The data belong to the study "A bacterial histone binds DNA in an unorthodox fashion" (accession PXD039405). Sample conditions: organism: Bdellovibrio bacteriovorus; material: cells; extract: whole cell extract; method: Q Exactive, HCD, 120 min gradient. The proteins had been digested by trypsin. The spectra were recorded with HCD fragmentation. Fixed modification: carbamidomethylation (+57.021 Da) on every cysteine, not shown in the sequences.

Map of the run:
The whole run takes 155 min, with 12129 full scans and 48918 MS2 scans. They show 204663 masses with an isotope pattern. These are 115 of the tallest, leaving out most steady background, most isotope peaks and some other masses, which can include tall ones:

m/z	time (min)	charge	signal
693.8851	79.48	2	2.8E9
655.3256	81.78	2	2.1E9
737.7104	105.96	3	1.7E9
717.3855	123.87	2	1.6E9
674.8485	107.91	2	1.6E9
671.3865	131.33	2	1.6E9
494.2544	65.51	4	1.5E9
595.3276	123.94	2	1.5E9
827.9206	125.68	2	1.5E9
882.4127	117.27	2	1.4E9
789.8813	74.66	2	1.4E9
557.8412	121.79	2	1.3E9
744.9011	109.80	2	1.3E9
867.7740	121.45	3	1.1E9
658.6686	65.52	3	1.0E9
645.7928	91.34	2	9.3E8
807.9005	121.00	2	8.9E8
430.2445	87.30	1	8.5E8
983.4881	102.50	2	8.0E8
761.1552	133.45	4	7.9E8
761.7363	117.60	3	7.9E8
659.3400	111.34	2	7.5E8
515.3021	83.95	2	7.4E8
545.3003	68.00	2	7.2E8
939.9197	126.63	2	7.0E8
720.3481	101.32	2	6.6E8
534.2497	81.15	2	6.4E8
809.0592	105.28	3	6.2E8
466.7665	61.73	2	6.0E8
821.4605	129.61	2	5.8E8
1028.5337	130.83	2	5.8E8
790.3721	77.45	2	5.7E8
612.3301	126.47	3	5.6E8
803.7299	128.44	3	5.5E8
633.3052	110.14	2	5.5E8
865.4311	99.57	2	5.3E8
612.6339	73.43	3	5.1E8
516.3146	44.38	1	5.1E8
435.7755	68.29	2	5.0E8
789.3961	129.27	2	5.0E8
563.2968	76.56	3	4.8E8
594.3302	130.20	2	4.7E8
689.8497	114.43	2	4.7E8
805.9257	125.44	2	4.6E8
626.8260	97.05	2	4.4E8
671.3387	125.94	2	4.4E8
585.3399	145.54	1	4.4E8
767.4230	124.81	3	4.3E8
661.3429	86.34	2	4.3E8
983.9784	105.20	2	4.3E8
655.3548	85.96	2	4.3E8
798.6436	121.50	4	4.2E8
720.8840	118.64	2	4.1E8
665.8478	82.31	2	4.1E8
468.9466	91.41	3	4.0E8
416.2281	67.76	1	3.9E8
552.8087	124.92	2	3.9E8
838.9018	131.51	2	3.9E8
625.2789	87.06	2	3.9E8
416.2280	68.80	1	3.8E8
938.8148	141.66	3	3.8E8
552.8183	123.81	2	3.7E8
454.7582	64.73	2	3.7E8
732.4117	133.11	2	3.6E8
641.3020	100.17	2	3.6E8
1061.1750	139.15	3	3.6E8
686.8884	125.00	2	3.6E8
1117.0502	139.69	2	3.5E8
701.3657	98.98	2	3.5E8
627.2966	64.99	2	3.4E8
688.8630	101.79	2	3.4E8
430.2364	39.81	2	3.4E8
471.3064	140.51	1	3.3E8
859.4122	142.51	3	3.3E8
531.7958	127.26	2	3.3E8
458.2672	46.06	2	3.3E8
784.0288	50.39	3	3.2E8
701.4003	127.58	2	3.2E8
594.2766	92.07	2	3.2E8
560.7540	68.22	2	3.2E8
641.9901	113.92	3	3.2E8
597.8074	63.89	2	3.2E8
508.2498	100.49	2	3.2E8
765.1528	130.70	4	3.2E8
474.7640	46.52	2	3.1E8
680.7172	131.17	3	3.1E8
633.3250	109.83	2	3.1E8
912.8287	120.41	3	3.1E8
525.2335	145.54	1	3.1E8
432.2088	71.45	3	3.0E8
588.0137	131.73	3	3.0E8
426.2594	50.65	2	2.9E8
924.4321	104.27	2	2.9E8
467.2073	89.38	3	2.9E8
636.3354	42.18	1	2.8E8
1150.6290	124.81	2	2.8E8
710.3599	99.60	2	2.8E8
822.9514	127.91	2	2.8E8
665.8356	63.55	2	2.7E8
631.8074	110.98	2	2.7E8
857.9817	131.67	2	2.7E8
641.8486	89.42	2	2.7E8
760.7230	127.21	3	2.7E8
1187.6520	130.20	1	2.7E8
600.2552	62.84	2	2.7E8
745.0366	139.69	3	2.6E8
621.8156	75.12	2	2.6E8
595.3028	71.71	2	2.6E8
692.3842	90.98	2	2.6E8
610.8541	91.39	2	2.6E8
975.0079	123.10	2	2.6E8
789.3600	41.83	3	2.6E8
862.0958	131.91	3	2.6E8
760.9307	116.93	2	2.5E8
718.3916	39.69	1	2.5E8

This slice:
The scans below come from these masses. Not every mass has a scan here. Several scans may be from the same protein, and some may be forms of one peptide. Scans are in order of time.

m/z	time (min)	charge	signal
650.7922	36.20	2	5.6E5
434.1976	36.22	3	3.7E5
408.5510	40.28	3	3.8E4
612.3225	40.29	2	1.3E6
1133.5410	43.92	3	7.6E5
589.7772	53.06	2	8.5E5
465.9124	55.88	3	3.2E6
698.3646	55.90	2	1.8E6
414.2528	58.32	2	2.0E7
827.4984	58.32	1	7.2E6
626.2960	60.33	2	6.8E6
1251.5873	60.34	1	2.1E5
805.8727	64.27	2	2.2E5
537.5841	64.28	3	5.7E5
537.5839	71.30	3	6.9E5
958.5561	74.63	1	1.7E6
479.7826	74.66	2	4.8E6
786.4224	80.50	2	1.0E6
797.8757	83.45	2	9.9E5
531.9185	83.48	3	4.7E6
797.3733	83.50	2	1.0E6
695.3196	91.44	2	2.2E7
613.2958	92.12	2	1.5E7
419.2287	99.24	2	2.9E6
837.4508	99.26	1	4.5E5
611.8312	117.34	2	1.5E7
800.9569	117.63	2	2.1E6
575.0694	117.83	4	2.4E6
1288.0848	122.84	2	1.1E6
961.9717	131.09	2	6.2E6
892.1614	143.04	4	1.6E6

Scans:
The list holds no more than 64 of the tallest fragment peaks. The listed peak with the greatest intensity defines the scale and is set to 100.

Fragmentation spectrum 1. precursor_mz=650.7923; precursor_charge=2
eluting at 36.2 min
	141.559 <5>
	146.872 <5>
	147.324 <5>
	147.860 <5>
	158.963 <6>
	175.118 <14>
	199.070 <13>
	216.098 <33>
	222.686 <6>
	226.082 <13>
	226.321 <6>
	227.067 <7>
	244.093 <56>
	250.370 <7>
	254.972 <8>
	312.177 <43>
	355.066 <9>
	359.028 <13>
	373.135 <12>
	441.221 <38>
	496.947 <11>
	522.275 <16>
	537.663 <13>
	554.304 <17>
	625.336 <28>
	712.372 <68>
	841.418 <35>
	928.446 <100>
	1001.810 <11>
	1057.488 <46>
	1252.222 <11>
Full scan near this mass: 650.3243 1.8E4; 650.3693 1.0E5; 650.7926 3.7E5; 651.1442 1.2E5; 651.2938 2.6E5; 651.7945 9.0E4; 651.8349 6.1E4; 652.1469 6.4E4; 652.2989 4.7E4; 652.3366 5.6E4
Fragment assignments: 928.446 = y8, 712.372 = y6, 244.093 = b2, 1057.488 = y9, 312.177 = y2, 441.221 = y3, 841.418 = y7, 216.098 = a2, 625.336 = y5, 554.304 = y4, 175.118 = y1, 226.082 = b2-H2O, 373.135 = b3, 227.067 = b2-NH3
Possible sequences:
  NEESESAIEHR, confident
Source protein: NtrC family transcriptional regulator (Bd1891, Q6MLW2)

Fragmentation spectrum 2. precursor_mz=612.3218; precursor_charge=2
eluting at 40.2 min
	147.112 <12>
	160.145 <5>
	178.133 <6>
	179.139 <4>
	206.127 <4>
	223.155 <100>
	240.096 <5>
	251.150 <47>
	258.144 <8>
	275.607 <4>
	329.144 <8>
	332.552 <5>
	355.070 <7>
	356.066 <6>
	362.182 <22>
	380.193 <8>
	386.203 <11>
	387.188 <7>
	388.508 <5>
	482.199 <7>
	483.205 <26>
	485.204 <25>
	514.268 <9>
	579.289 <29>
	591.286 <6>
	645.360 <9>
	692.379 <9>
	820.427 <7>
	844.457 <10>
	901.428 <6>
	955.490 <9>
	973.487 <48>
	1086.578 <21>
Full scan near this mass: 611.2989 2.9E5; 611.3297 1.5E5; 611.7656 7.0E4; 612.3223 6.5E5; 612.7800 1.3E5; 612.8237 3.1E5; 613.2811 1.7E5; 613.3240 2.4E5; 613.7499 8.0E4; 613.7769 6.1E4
Fragment assignments: 223.155 = a2, 973.487 = y8, 251.150 = b2, 579.289 = b5, 362.182 = b3-H2O, 1086.578 = y9, 147.112 = y1, 386.203 = y3-H2O, 844.457 = y7, 645.360 = y5, 692.379 = b6, 955.490 = y8-H2O, 514.268 = y4-H2O, 258.144 = y2-H2O, 329.144 = EAQ internal, 380.193 = b3, 387.188 = y3-NH3, 820.427 = b7
Possible sequences:
  HIEAQIQQEK, confident
Source protein: NtrC family transcriptional regulator (Bd1891, Q6MLW2)

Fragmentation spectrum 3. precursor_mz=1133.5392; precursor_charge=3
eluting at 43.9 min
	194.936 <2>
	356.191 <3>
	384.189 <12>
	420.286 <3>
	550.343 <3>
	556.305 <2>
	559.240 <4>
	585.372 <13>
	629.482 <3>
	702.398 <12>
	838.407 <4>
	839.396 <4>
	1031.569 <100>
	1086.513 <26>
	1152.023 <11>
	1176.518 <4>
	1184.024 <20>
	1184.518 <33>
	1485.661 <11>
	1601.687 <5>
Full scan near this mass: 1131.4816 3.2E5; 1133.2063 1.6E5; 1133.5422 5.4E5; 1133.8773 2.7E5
Fragment assignments: none
Possible sequences: no peptide assigned

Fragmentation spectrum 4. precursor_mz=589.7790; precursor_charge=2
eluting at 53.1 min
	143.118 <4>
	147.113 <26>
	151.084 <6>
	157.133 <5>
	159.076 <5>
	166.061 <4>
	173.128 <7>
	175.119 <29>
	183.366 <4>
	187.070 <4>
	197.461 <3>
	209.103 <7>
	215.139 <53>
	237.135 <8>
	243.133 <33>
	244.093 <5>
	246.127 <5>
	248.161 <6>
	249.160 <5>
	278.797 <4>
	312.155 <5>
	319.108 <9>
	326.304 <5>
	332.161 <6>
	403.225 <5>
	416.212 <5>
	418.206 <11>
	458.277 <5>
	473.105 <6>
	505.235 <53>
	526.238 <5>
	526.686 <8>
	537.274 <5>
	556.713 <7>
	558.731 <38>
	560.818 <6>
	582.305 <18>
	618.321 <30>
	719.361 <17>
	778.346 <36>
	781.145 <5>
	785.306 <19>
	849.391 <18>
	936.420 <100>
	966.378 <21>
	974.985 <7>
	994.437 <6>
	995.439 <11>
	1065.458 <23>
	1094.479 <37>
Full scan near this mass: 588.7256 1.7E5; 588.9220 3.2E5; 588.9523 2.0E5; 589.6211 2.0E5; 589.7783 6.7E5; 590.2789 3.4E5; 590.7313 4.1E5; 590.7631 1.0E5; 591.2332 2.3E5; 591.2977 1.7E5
Fragment assignments: 936.420 = y9, 505.235 = y5, 215.139 = a2, 778.346 = y7, 243.133 = b2, 618.321 = y6, 175.119 = y1, 1065.458 = y10, 849.391 = y8, 418.206 = y4, 319.108 = SAC internal, 244.093 = AGD internal, 159.076 = SA internal, 312.155 = b3-H2O
Possible sequences:
  IESACLSAGDR, confident
Source protein: NtrC family transcriptional regulator (Bd1891, Q6MLW2)

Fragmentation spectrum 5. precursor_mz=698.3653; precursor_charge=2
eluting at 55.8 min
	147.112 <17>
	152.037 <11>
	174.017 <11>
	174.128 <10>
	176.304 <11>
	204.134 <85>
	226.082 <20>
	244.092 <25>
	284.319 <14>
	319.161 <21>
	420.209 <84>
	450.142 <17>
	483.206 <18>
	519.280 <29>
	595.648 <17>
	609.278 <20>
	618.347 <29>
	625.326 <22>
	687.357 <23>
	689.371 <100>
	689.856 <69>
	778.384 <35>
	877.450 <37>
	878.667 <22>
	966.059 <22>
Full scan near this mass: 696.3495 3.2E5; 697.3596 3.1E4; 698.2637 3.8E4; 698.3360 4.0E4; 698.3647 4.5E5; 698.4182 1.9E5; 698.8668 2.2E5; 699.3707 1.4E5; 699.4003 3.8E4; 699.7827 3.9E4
Fragment assignments: 204.134 = y2, 420.209 = y4, 689.856 = precursor-NH3++, 877.450 = b8, 778.384 = b7, 519.280 = y5, 618.347 = y6, 244.092 = b2, 625.326 = y12-NH3++, 319.161 = y3, 226.082 = b2-H2O, 147.112 = y1
Possible sequences:
  ENVNHLAVVTDGK, confident
Source protein: Probable acylneuraminate cytidylyltransferase (neuA, Q6MME8)

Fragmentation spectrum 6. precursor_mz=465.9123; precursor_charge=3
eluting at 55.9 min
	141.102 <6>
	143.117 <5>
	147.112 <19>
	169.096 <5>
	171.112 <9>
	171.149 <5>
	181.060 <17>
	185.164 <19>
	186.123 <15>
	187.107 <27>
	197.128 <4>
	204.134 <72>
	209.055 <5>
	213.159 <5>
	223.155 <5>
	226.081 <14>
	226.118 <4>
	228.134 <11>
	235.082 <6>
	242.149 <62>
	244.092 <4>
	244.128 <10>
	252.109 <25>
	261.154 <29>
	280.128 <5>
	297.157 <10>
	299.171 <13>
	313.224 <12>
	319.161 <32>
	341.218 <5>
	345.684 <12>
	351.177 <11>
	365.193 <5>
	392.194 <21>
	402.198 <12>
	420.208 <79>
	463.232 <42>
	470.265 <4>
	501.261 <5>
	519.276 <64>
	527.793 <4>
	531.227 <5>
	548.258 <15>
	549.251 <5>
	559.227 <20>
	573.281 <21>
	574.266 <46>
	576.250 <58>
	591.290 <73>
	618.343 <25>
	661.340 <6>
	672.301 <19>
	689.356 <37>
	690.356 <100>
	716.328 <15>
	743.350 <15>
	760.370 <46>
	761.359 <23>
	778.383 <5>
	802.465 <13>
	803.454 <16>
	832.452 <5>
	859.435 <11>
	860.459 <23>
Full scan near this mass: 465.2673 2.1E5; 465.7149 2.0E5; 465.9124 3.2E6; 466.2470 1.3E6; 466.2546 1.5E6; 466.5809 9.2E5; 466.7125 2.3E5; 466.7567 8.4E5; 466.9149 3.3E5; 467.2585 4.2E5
Same neutral mass as scan 5, in a different charge state and at about the same time. Shared peaks include that scan's b2, b7, y1, y2, y3, y4, y5 and y6.
Fragment assignments: 420.208 = y4, 204.134 = y2, 519.276 = y5, 576.250 = b5-H2O, 760.370 = b7-H2O, 319.161 = y3, 187.107 = y2-NH3, 618.343 = y6, 761.359 = b7-NH3, 147.112 = y1, 186.123 = y2-H2O, 226.081 = b2-H2O, 802.465 = y8, 402.198 = y4-H2O, 859.435 = b8-H2O, 351.177 = VNH internal, 778.383 = b7, 501.261 = y5-H2O, 365.193 = NHL internal, 470.265 = y9++, 244.092 = b2
Possible sequences:
  ENVNHLAVVTDGK, confident
Source protein: Probable acylneuraminate cytidylyltransferase (neuA, Q6MME8)
Likely co-fragmented peptide: AGLVQAMNK [z=2] - 242.149 = b3, 261.154 = y2, 341.218 = b4, 392.194 = y3, 463.232 = y4, 591.290 = y5, 690.356 = y6, 860.459 = y8

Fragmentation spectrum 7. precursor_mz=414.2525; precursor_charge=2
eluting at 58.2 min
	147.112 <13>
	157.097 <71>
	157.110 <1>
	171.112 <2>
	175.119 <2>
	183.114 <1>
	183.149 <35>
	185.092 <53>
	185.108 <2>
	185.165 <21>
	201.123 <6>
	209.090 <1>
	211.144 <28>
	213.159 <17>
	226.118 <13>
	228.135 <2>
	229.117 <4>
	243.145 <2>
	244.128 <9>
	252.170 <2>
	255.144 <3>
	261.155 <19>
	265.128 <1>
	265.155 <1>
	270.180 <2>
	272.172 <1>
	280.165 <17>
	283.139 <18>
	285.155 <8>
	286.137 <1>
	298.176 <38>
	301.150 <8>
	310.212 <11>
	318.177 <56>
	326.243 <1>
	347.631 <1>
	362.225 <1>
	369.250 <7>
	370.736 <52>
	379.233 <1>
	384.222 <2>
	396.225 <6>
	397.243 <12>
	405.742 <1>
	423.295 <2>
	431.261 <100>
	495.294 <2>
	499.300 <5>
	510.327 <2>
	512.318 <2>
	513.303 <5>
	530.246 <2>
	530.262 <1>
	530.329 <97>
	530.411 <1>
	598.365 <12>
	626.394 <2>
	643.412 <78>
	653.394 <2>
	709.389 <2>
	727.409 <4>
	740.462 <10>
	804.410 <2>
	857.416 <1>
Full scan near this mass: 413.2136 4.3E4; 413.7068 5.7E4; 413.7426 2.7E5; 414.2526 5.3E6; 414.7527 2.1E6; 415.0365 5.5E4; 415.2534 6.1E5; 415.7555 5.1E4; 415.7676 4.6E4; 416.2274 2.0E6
Fragment assignments: 431.261 = y4, 530.329 = y5, 643.412 = y6, 157.097 = a2, 318.177 = y3, 185.092 = b2, 370.736 = y7++, 298.176 = b3, 183.149 = PL-CO internal, 211.144 = PL internal, 185.165 = LV-CO internal, 261.155 = y2, 213.159 = LV internal, 280.165 = b3-H2O, 147.112 = y1, 397.243 = b4, 310.212 = PLV internal, 740.462 = y7, 244.128 = y2-NH3, 301.150 = y3-NH3, 285.155 = LGN internal, 369.250 = a4, 513.303 = y5-NH3, 270.180 = a3, 384.222 = VLGN internal, 243.145 = y2-H2O, 510.327 = b5, 171.112 = LG internal, 423.295 = PLVL internal, 379.233 = b4-H2O, 326.243 = LVL internal, 362.225 = y7-NH3++, 405.742 = precursor-NH3++
Possible sequences:
  SPLVLGNK, confident
Source protein: Molybdopterin oxidoreductase (Bd1609, Q6MML8)

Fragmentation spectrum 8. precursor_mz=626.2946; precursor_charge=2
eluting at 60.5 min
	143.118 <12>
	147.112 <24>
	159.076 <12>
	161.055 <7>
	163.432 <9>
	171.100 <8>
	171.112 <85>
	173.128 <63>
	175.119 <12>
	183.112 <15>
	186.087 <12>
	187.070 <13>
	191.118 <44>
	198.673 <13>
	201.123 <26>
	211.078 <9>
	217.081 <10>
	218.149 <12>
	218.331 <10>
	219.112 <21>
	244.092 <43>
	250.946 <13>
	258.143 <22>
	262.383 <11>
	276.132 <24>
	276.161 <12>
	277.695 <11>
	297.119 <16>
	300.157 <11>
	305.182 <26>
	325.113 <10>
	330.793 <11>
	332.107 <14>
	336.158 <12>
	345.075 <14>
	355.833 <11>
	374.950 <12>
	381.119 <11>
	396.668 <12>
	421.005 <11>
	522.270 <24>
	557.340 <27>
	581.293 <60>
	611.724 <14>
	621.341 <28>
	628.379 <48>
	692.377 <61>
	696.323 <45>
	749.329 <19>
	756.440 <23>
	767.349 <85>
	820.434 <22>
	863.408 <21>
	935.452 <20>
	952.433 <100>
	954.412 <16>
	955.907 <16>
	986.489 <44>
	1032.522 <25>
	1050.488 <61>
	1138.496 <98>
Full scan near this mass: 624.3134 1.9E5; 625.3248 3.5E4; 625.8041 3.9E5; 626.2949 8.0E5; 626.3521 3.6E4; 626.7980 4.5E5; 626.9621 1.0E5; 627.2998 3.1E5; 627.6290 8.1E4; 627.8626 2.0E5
Fragment assignments: 952.433 = y9, 1138.496 = y11, 767.349 = y7, 171.112 = b2, 581.293 = y5, 696.323 = y6, 244.092 = GEG internal, 201.123 = y2-NH3, 305.182 = y3, 147.112 = y1, 218.149 = y2, 143.118 = a2, 300.157 = b3
Possible sequences:
  IGEGQADFESAK, confident
Source protein: Osmotically inducible protein C (yhfA, Q6ML55)
Likely co-fragmented peptide: VTDDQAVM[Oxidation]LSR [z=2] - 175.119 = y1, 522.270 = y4, 621.341 = y5, 692.377 = y6, 820.434 = y7, 935.452 = y8, 1050.488 = y9

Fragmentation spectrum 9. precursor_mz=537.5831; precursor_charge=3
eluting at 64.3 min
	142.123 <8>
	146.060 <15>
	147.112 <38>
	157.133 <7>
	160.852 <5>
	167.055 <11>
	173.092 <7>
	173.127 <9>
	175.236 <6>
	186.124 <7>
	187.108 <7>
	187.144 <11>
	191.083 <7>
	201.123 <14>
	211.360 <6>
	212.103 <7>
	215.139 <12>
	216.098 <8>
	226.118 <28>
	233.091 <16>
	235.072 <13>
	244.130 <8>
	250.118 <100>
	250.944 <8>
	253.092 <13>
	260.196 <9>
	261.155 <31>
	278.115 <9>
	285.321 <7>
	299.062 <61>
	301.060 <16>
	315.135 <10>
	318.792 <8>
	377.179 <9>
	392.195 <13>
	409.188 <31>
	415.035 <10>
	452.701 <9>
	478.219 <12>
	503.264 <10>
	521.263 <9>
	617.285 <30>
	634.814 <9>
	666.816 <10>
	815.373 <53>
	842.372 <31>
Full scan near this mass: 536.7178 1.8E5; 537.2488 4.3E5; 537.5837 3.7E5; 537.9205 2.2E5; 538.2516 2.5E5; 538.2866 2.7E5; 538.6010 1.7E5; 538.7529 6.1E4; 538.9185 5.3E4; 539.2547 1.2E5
Fragment assignments: 250.118 = a2, 147.112 = y1, 261.155 = y2, 617.285 = y10++, 392.195 = y3, 666.816 = y11++, 278.115 = b2, 634.814 = y11-CH4SO++, 452.701 = y7++, 377.179 = b3, 244.130 = y2-NH3
Possible sequences:
  NYVTLDHM[Oxidation]EVMNK isolated at M+1, confident
Source protein: Molybdopterin oxidoreductase (Bd1609, Q6MML8)

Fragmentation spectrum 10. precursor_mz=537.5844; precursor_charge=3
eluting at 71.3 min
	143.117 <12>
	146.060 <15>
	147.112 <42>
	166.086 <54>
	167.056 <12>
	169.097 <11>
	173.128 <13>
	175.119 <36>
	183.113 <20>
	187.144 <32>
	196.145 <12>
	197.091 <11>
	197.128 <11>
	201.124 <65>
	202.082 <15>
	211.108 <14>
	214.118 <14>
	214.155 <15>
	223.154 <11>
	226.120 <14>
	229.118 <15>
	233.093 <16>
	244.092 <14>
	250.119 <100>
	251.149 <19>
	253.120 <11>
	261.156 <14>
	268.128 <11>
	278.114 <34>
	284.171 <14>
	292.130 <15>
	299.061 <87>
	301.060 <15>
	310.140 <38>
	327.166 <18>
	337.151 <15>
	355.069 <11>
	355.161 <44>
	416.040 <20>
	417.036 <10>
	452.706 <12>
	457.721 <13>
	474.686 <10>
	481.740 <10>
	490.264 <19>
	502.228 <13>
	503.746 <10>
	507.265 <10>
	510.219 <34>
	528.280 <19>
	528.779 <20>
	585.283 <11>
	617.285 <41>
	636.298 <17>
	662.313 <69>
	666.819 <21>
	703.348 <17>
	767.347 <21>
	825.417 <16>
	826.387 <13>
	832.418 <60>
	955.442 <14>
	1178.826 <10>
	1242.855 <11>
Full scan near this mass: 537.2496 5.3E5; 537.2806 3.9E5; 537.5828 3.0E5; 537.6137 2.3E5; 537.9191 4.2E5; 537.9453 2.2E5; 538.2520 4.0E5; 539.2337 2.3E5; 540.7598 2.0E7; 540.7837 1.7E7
Fragment assignments: 250.119 = a2, 147.112 = y1, 617.285 = y10++, 310.140 = y5-NH3++, 510.219 = y8++, 278.114 = b2, 666.819 = y11++, 767.347 = y6, 636.298 = y5, 703.348 = y6-CH4SO, 261.156 = y2, 452.706 = y7++, 585.283 = y10-CH4SO++, 507.265 = y4
Possible sequences:
  NYVTLDHMEVM[Oxidation]NK isolated at M+1, confident
Source protein: Molybdopterin oxidoreductase (Bd1609, Q6MML8)

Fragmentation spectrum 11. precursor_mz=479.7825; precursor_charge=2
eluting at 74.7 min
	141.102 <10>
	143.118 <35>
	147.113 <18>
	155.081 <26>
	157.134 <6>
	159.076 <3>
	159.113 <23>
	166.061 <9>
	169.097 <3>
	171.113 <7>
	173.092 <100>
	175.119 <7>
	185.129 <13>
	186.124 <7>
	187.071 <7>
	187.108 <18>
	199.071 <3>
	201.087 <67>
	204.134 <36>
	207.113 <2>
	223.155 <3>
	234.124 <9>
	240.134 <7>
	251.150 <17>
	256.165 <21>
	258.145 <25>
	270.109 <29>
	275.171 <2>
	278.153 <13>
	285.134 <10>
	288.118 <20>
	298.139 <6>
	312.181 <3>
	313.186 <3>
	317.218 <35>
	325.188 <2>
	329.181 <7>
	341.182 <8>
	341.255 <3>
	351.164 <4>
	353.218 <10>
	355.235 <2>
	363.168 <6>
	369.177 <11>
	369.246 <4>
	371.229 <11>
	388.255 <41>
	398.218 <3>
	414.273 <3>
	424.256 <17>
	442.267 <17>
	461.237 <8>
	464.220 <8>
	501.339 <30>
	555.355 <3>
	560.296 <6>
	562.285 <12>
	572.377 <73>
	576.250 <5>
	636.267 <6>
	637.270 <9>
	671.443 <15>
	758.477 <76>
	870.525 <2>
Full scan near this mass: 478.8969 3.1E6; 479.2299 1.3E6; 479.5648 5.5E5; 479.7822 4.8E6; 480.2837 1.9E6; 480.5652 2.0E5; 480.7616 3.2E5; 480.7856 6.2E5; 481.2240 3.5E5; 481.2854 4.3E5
Fragment assignments: 173.092 = a2, 758.477 = y8, 572.377 = y6, 201.087 = b2, 388.255 = y4, 204.134 = y2, 317.218 = y3, 143.118 = VA-CO internal, 501.339 = y5, 270.109 = b3-H2O, 258.145 = SVA internal, 256.165 = ALA internal, 288.118 = b3, 187.108 = y2-NH3, 147.113 = y1, 671.443 = y7, 185.129 = AL internal, 371.229 = y4-NH3, 369.177 = b4-H2O, 171.113 = VA internal, 186.124 = y2-H2O, 240.134 = SVA-H2O internal, 157.134 = AL-CO internal, 369.246 = ALAL internal, 555.355 = y6-NH3, 355.235 = VALA internal
Possible sequences:
  AESVALALGK, confident
Source protein: Probable acylneuraminate cytidylyltransferase (neuA, Q6MME8)

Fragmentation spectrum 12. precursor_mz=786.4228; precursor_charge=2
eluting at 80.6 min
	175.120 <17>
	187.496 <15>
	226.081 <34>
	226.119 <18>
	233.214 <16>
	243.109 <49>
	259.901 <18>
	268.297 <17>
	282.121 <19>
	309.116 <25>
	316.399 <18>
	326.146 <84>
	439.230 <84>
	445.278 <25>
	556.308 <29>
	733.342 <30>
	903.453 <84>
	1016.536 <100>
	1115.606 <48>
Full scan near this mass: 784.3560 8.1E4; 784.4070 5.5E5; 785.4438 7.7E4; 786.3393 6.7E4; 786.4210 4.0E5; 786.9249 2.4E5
Fragment assignments: 1016.536 = y10, 439.230 = b4-H2O, 903.453 = y9, 326.146 = b3-H2O, 243.109 = b2, 1115.606 = y11, 226.081 = b2-NH3, 556.308 = b5, 445.278 = y5
Possible sequences:
  NQTIVINTDQGIAGK, probable
Source protein: NtrC family transcriptional regulator (Bd1891, Q6MLW2)

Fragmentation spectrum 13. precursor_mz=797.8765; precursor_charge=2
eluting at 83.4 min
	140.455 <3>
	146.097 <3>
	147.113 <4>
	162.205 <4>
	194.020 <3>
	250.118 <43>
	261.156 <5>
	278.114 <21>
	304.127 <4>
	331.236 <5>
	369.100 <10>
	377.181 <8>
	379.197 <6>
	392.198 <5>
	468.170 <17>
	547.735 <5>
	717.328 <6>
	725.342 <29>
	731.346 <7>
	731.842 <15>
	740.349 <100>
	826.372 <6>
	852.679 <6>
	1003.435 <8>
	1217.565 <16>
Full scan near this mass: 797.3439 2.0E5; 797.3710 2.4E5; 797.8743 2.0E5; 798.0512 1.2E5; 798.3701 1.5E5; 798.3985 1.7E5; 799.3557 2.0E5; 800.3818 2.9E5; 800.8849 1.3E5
Fragment assignments: 740.349 = y12++, 250.118 = a2, 278.114 = b2, 1217.565 = y10, 731.842 = y12-NH3++, 377.181 = b3, 1003.435 = y8, 731.346 = y12-H2O++, 826.372 = b7-NH3, 392.198 = y3, 261.156 = y2, 147.113 = y1
Possible sequences:
  NYVTLDHMEVMNK isolated at M+1, confident
Source protein: Molybdopterin oxidoreductase (Bd1609, Q6MML8)

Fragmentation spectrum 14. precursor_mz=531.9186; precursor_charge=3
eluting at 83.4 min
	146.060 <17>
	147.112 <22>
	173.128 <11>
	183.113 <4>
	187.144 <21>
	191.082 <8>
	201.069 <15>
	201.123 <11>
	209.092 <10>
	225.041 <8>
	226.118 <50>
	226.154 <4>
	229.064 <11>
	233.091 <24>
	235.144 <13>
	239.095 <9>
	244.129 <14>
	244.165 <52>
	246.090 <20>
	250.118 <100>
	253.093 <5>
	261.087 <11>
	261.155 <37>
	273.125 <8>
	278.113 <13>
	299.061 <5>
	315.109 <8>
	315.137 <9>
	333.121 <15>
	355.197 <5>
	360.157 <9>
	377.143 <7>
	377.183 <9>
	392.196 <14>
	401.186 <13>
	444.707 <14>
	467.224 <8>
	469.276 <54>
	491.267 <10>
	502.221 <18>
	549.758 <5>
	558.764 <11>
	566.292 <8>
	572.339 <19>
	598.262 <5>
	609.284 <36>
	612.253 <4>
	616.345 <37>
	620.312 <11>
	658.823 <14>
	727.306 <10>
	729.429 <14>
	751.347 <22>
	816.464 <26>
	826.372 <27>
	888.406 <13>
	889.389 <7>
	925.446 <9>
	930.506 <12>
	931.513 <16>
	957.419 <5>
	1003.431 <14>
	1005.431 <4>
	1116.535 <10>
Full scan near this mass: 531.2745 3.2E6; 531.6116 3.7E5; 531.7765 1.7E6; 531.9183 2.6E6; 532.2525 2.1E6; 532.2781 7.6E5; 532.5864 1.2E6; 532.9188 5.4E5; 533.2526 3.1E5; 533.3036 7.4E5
Fragment assignments: 250.118 = a2, 261.155 = y2, 609.284 = y10++, 826.372 = b7-NH3, 751.347 = y6, 147.112 = y1, 246.090 = MN internal, 502.221 = y8++, 1003.431 = y8, 658.823 = y11++, 244.129 = y2-NH3, 392.196 = y3, 444.707 = y7++, 278.113 = b2, 888.406 = y7, 558.764 = y9++, 173.128 = VT-CO internal, 201.123 = VT internal, 261.087 = b2-NH3, 620.312 = y5, 491.267 = y4, 360.157 = b3-NH3, 377.183 = b3, 467.224 = TLDH internal, 253.093 = DH internal, 549.758 = y9-H2O++, 957.419 = b8-NH3, 183.113 = VT-H2O internal
Possible sequences:
  NYVTLDHMEVMNK, confident
Source protein: Molybdopterin oxidoreductase (Bd1609, Q6MML8)

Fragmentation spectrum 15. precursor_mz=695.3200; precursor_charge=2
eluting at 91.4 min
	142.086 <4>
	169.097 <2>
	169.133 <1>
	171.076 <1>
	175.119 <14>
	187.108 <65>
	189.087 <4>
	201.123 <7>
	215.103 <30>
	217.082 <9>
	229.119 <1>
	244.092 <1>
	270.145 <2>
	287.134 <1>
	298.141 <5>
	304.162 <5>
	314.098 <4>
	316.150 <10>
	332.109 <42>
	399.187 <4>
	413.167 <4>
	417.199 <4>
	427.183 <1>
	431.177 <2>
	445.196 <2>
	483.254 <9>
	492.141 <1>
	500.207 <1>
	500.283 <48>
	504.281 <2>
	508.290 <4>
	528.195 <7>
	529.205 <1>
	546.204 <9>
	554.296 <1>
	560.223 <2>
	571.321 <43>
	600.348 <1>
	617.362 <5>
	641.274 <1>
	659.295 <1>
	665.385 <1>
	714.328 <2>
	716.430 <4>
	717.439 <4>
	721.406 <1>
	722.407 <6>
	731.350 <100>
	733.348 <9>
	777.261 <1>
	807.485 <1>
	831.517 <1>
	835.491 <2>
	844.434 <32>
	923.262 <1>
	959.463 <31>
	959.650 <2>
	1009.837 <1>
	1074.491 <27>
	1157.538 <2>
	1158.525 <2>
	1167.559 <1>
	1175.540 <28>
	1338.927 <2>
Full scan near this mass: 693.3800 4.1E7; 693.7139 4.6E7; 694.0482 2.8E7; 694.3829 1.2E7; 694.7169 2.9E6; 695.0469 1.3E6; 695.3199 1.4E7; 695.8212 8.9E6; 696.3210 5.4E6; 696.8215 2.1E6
Fragment assignments: 731.350 = y6, 187.108 = a2, 500.283 = y4, 571.321 = y5, 332.109 = TDD internal, 844.434 = y7, 959.463 = y8, 215.103 = b2, 1175.540 = y10, 1074.491 = y9, 175.119 = y1, 316.150 = b3, 483.254 = y4-NH3, 546.204 = b5, 217.082 = TD internal, 528.195 = b5-H2O, 201.123 = VT internal, 298.141 = b3-H2O, 304.162 = y2, 189.087 = TD-CO internal, 314.098 = TDD-H2O internal, 413.167 = b4-H2O, 169.097 = AP internal, 714.328 = y6-NH3, 431.177 = b4, 445.196 = TDDI internal, 554.296 = y5-NH3, 641.274 = b6-H2O, 229.119 = DI internal, 287.134 = y2-NH3, 659.295 = b6
Possible sequences:
  DVTDDICAPVER, confident
Source protein: Molybdopterin oxidoreductase (Bd1609, Q6MML8)

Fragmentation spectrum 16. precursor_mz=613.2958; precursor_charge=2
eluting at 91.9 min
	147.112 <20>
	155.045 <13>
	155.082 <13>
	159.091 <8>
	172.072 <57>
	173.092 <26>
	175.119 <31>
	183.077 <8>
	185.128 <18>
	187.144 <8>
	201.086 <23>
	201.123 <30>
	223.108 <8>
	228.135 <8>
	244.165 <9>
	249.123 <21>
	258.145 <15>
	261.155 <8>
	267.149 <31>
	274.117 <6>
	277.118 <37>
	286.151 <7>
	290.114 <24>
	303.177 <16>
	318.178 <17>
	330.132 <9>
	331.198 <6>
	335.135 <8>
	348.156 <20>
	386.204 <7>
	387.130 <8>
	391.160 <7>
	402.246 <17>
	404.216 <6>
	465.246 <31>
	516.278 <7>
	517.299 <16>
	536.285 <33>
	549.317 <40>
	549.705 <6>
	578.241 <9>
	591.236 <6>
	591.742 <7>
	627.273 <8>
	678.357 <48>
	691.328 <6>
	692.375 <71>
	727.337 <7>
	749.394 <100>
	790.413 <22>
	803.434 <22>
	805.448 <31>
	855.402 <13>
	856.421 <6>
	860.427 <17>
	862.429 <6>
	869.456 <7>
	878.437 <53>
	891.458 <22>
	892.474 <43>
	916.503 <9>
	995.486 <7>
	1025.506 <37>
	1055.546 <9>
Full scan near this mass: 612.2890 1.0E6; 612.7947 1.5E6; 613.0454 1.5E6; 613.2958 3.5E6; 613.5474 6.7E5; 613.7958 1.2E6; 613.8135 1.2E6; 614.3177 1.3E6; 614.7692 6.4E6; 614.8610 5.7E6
Fragment assignments: 749.394 = y6, 878.437 = y7, 678.357 = y5, 549.317 = y4, 1025.506 = y8, 175.119 = y1, 173.092 = a2, 201.086 = b2, 348.156 = b3, 860.427 = y7-H2O, 402.246 = y3, 303.177 = y2, 330.132 = EAE internal, 183.077 = b2-H2O, 286.151 = y2-NH3
Possible sequences:
  EAFEAEFVQR, confident
Source protein: NtrC family transcriptional regulator (Bd1891, Q6MLW2)
Likely co-fragmented peptide: GNYSLGVAFGNK [z=2] - 147.112 = y1, 172.072 = b2, 261.155 = y2, 318.178 = y3, 335.135 = b3, 465.246 = y4, 536.285 = y5, 692.375 = y7, 1055.546 = y10

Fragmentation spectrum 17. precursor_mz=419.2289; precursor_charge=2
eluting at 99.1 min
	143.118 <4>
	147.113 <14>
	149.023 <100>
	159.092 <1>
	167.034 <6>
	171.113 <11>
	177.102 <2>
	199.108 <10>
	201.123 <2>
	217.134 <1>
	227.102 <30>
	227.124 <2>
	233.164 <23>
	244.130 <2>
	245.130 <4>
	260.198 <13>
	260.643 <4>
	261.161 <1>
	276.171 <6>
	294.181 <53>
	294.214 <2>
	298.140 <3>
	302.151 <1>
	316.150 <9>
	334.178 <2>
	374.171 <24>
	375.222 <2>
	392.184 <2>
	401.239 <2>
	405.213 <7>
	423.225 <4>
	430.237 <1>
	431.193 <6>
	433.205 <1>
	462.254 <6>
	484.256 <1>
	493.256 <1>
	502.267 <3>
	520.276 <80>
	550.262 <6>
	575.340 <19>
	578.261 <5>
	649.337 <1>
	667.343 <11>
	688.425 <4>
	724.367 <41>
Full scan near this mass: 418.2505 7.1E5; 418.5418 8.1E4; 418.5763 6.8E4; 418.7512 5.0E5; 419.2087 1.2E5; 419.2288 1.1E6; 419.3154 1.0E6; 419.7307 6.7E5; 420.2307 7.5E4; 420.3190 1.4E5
Fragment assignments: 520.276 = y4, 294.181 = y2, 724.367 = y6, 227.102 = PE internal, 374.171 = FPE internal, 147.113 = y1, 171.113 = b2, 667.343 = y5, 199.108 = PE-CO internal, 405.213 = y3-H2O, 276.171 = y2-H2O, 431.193 = GFPE internal, 260.643 = y4++, 245.130 = FP internal, 423.225 = y3, 143.118 = a2, 502.267 = y4-H2O, 334.178 = y5++, 302.151 = GFP internal, 217.134 = FP-CO internal, 649.337 = y5-H2O
Possible sequences:
  IGFPEFK, confident
Source protein: Molybdopterin oxidoreductase (Bd1609, Q6MML8)

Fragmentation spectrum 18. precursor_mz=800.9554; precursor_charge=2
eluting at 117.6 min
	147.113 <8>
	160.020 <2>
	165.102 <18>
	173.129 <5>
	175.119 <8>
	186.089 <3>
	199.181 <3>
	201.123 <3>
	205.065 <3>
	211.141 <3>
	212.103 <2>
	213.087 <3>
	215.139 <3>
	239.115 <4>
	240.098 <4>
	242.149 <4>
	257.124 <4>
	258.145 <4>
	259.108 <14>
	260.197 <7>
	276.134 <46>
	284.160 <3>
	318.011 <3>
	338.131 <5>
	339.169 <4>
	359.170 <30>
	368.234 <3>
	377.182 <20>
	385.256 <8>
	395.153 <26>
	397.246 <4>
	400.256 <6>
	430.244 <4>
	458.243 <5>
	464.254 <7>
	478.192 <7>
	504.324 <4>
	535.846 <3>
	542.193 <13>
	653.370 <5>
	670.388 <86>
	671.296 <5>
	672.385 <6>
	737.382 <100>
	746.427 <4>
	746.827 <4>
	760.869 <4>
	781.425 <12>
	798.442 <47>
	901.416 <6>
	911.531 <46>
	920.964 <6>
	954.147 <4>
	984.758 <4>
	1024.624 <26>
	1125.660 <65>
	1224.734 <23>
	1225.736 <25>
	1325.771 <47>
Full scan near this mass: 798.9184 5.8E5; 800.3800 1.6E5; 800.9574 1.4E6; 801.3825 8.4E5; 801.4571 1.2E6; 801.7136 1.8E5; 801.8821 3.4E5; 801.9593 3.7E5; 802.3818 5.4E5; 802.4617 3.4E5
Fragment assignments: 670.388 = y6, 1125.660 = y10, 798.442 = y7, 1325.771 = y12, 276.134 = b2, 911.531 = y8, 359.170 = b3-H2O, 1024.624 = y9, 1225.736 = y11 M+1, 1224.734 = y11, 377.182 = b3, 259.108 = b2-NH3, 781.425 = y7-NH3, 385.256 = y3, 175.119 = y1, 173.129 = TV-CO internal, 458.243 = b4-H2O, 242.149 = LQ internal, 368.234 = y3-NH3, 201.123 = TV internal, 215.139 = TL internal
Possible sequences:
  FQTVTLLQPTSPLR, confident
Source protein: Probable acylneuraminate cytidylyltransferase (neuA, Q6MME8)

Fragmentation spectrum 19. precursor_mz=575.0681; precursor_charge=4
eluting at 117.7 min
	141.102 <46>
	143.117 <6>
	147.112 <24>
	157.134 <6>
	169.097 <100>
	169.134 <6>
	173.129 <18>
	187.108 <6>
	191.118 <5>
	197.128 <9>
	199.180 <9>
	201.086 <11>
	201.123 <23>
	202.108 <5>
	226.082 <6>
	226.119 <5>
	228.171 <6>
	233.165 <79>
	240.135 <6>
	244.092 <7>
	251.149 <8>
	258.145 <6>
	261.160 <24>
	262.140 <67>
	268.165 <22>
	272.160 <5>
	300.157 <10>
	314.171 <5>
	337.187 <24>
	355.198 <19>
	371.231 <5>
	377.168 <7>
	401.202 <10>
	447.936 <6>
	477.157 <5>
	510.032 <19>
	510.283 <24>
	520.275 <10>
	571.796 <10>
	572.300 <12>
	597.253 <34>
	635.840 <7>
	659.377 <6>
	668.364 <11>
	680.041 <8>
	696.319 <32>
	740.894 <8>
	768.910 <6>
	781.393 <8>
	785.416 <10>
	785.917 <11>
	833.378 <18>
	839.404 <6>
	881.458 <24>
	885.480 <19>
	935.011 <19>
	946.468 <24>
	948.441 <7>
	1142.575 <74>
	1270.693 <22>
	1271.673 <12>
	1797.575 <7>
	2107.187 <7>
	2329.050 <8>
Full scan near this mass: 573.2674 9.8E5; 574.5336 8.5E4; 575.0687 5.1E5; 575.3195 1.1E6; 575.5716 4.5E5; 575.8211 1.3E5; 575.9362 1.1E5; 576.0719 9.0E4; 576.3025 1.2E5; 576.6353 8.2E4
Fragment assignments: 169.097 = PA internal, 233.165 = a2, 1142.575 = y10, 262.140 = y2, 141.102 = PA-CO internal, 597.253 = y5, 696.319 = y6, 261.160 = b2, 147.112 = y1, 946.468 = y8, 510.283 = y19++++ M+1, 201.123 = SI internal, 268.165 = PAV internal, 1270.693 = y11, 510.032 = y19++++, 885.480 = y16++, 935.011 = y17++, 355.198 = PAVS internal, 173.129 = SI-CO internal, 833.378 = y7, 572.300 = y10++ M+1, 201.086 = AE internal, 785.917 = y14++ M+1, 401.202 = SIAE internal, 571.796 = y10++, 300.157 = AEV internal, 785.416 = y14++, 197.128 = PV internal, 740.894 = y13-H2O++, 251.149 = LH internal, 635.840 = y11++, 377.168 = y3, 240.135 = AVS-H2O internal, 228.171 = VK internal, 258.145 = AVS internal, 187.108 = VS internal, 169.134 = PV-CO internal, 371.231 = AVSI internal, 272.160 = SIA internal, 314.171 = IAE internal
Possible sequences:
  LFPAVSIAEVKPVLHVGYDDK, confident
Source protein: Molybdopterin oxidoreductase (Bd1609, Q6MML8)

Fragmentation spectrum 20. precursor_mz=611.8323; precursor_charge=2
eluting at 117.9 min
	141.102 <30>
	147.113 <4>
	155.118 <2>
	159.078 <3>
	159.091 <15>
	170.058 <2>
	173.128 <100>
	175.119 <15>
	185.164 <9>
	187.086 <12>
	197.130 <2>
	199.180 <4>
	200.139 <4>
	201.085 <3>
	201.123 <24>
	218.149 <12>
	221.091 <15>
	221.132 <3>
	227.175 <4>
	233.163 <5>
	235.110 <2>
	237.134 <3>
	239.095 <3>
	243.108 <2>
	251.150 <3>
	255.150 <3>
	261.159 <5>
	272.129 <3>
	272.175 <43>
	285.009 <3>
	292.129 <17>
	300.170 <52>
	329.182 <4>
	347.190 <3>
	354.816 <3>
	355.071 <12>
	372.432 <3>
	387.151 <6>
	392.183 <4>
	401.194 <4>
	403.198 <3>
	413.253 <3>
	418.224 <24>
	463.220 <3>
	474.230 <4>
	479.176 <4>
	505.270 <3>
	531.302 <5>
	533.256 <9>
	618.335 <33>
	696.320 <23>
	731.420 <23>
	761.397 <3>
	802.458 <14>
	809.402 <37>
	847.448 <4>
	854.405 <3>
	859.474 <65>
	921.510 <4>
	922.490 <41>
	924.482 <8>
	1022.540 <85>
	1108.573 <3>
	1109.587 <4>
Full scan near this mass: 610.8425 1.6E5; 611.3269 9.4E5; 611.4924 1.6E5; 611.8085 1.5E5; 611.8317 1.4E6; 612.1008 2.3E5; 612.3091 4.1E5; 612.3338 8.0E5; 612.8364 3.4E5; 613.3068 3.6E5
Fragment assignments: 173.128 = a2, 1022.540 = y9, 859.474 = y8, 618.335 = y5, 201.123 = b2, 418.224 = y3, 731.420 = y6, 292.129 = YGA internal, 159.091 = W immonium, 221.091 = YG internal, 175.119 = y1, 802.458 = y7, 531.302 = y4, 329.182 = GALS internal, 474.230 = b5-H2O, 401.194 = y3-NH3, 403.198 = b4-H2O
Possible sequences:
  TVYGALSLGWR, confident
Source protein: Molybdopterin oxidoreductase (Bd1609, Q6MML8)

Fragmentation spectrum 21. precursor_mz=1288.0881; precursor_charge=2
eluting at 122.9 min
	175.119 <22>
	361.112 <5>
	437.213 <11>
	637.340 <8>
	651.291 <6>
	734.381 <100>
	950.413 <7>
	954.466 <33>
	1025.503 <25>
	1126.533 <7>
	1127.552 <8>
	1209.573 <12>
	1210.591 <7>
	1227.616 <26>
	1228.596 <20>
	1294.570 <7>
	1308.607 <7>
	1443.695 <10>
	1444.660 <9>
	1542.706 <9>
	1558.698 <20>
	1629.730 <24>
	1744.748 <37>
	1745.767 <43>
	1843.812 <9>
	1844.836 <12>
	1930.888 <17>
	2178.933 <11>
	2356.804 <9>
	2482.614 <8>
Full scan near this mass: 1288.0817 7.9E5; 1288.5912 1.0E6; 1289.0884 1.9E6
Fragment assignments: 734.381 = y6, 1744.748 = y16, 954.466 = y8, 1227.616 = y11, 1025.503 = y9, 1629.730 = y15, 175.119 = y1, 1558.698 = y14, 1930.888 = y18, 1209.573 = y11-H2O, 437.213 = y3, 1443.695 = y13, 1843.812 = y17, 637.340 = y5, 1126.533 = y10, 1210.591 = y11-NH3
Possible sequences:
  VGLQSCSVDADTDTTAGYPSIFDR, confident
Source protein: Osmotically inducible protein C (yhfA, Q6ML55)

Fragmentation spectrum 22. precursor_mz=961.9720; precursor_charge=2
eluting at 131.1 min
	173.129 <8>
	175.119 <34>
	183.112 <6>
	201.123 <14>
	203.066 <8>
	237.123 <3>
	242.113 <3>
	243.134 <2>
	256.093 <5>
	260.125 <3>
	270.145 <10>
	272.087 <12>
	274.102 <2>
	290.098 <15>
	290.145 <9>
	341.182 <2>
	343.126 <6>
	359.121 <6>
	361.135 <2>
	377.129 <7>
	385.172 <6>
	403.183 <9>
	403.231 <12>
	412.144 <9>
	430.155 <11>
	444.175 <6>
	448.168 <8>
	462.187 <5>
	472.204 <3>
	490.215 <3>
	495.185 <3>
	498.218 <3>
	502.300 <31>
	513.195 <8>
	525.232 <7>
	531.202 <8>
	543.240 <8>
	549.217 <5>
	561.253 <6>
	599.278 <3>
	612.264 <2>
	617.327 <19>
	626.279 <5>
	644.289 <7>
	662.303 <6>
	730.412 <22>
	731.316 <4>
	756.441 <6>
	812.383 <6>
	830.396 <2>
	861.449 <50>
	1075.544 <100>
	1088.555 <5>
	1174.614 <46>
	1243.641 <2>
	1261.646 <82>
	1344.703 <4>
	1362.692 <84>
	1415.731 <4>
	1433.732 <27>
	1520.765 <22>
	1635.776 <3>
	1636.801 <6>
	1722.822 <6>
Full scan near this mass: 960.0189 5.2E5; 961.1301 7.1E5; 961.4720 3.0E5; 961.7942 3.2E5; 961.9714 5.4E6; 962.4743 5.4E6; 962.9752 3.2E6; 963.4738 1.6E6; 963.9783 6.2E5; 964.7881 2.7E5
Fragment assignments: 1075.544 = y9, 1362.692 = y12, 1261.646 = y11, 861.449 = y7, 1174.614 = y10, 175.119 = y1, 502.300 = y4, 1433.732 = y13, 730.412 = y6, 1520.765 = y14, 617.327 = y5, 290.098 = SSD internal, 201.123 = b2, 272.087 = SSD-H2O internal, 403.231 = y3, 270.145 = b3-H2O, 403.183 = b4, 290.145 = y2, 173.129 = a2, 543.240 = b6-H2O, 203.066 = SD internal, 377.129 = SSDS internal, 644.289 = b7-H2O, 561.253 = b6, 1722.822 = y16, 385.172 = b4-H2O, 662.303 = b7, 183.112 = b2-H2O, 256.093 = DSA-H2O internal, 731.316 = b8-H2O, 1415.731 = y13-H2O, 490.215 = b5, 260.125 = SAT internal, 472.204 = b5-H2O, 1635.776 = y15, 242.113 = SAT-H2O internal, 1243.641 = y11-H2O, 830.396 = b9-H2O, 361.135 = SDSA internal, 274.102 = DSA internal
Possible sequences:
  LSSDSATSVDVMLDVIDR, confident
Source protein: Probable acylneuraminate cytidylyltransferase (neuA, Q6MME8)

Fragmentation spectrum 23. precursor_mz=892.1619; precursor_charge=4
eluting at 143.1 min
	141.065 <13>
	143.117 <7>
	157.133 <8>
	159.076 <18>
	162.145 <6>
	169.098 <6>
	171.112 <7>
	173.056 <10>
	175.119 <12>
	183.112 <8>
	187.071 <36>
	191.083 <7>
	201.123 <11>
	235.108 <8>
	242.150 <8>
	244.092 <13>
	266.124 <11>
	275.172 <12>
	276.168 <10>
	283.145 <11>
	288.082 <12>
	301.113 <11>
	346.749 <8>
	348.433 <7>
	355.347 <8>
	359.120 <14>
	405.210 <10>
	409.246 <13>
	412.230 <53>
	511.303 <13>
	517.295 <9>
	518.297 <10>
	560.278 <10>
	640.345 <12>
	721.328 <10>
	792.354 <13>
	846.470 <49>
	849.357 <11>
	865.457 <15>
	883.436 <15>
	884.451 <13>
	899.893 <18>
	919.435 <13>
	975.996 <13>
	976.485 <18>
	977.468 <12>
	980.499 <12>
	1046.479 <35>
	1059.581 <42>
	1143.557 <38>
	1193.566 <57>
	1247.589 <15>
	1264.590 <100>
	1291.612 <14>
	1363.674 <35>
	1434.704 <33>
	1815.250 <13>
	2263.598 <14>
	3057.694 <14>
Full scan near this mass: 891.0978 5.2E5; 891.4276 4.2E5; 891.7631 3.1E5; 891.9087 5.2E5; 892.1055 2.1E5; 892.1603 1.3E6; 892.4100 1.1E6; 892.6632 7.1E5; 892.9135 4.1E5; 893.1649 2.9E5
Fragment assignments: 1264.590 = y10, 1193.566 = y9, 412.230 = y3, 187.071 = b2, 1046.479 = y8, 1363.674 = y11, 1434.704 = y12, 159.076 = a2, 1247.589 = y10-NH3, 359.120 = b4, 244.092 = b3, 511.303 = y4, 288.082 = DGD internal, 275.172 = y2, 640.345 = y5, 201.123 = LS internal, 266.124 = QH internal, 173.056 = DG internal, 183.112 = LS-H2O internal, 242.150 = AAV internal, 143.117 = AV-CO internal, 171.112 = AV internal
Possible sequences:
  ADGDFDETDQHALEALSMLAAVAFENYEVHQK isolated at M+1, probable
Source protein: NtrC family transcriptional regulator (Bd1891, Q6MLW2)

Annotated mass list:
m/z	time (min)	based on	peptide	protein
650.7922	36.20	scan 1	NEESESAIEHR	NtrC family transcriptional regulator (Q6MLW2)
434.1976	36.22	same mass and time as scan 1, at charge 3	NEESESAIEHR	NtrC family transcriptional regulator (Q6MLW2)
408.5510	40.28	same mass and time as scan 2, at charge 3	HIEAQIQQEK	NtrC family transcriptional regulator (Q6MLW2)
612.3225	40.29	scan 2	HIEAQIQQEK	NtrC family transcriptional regulator (Q6MLW2)
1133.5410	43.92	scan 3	no label	-
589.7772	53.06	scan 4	IESACLSAGDR	NtrC family transcriptional regulator (Q6MLW2)
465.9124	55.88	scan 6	ENVNHLAVVTDGK	neuA
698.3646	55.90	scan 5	ENVNHLAVVTDGK	neuA
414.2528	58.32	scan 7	SPLVLGNK	Molybdopterin oxidoreductase (Q6MML8)
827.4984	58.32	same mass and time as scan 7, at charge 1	SPLVLGNK	Molybdopterin oxidoreductase (Q6MML8)
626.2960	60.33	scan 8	IGEGQADFESAK	yhfA
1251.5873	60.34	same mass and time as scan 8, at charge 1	IGEGQADFESAK	yhfA
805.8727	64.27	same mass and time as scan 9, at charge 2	NYVTLDHM[Oxidation]EVMNK isolated at M+1	Molybdopterin oxidoreductase (Q6MML8)
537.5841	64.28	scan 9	NYVTLDHM[Oxidation]EVMNK isolated at M+1	Molybdopterin oxidoreductase (Q6MML8)
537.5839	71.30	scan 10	NYVTLDHMEVM[Oxidation]NK isolated at M+1	Molybdopterin oxidoreductase (Q6MML8)
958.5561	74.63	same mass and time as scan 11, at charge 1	AESVALALGK	neuA
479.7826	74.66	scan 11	AESVALALGK	neuA
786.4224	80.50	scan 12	NQTIVINTDQGIAGK	NtrC family transcriptional regulator (Q6MLW2)
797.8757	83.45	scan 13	NYVTLDHMEVMNK isolated at M+1	Molybdopterin oxidoreductase (Q6MML8)
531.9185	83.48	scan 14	NYVTLDHMEVMNK	Molybdopterin oxidoreductase (Q6MML8)
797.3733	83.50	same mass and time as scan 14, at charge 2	NYVTLDHMEVMNK	Molybdopterin oxidoreductase (Q6MML8)
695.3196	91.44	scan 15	DVTDDICAPVER	Molybdopterin oxidoreductase (Q6MML8)
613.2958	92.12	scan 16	EAFEAEFVQR	NtrC family transcriptional regulator (Q6MLW2)
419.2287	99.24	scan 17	IGFPEFK	Molybdopterin oxidoreductase (Q6MML8)
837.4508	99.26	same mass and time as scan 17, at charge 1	IGFPEFK	Molybdopterin oxidoreductase (Q6MML8)
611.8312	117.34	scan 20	TVYGALSLGWR	Molybdopterin oxidoreductase (Q6MML8)
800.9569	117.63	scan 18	FQTVTLLQPTSPLR	neuA
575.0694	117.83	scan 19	LFPAVSIAEVKPVLHVGYDDK	Molybdopterin oxidoreductase (Q6MML8)
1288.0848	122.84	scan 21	VGLQSCSVDADTDTTAGYPSIFDR	yhfA
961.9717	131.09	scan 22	LSSDSATSVDVMLDVIDR	neuA
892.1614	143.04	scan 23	ADGDFDETDQHALEALSMLAAVAFENYEVHQK isolated at M+1	NtrC family transcriptional regulator (Q6MLW2)

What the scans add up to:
- Scans 1, 2, 4, 12, 16 and 23: 6 peptides of NtrC family transcriptional regulator (Bd1891, Q6MLW2). These scans cover residues 90-104, 160-202, 358-367, 439-449 and 489-498 of its 530 residues.
- Scans 5, 6, 11, 18 and 22: 4 peptides of Probable acylneuraminate cytidylyltransferase (neuA, Q6MME8). These scans cover residues 79-96, 101-114, 142-154 and 219-228 of its 230 residues.
- Scans 7, 9, 10, 13, 14, 15, 17, 19 and 20: 6 peptides of Molybdopterin oxidoreductase (Bd1609, Q6MML8). These scans cover residues 5-12, 16-27, 195-205, 278-297 and 429-449 of its 453 residues.
- Scans 8 and 21: 2 peptides of Osmotically inducible protein C (yhfA, Q6ML55). These scans cover residues 66-89 and 140-151 of its 152 residues.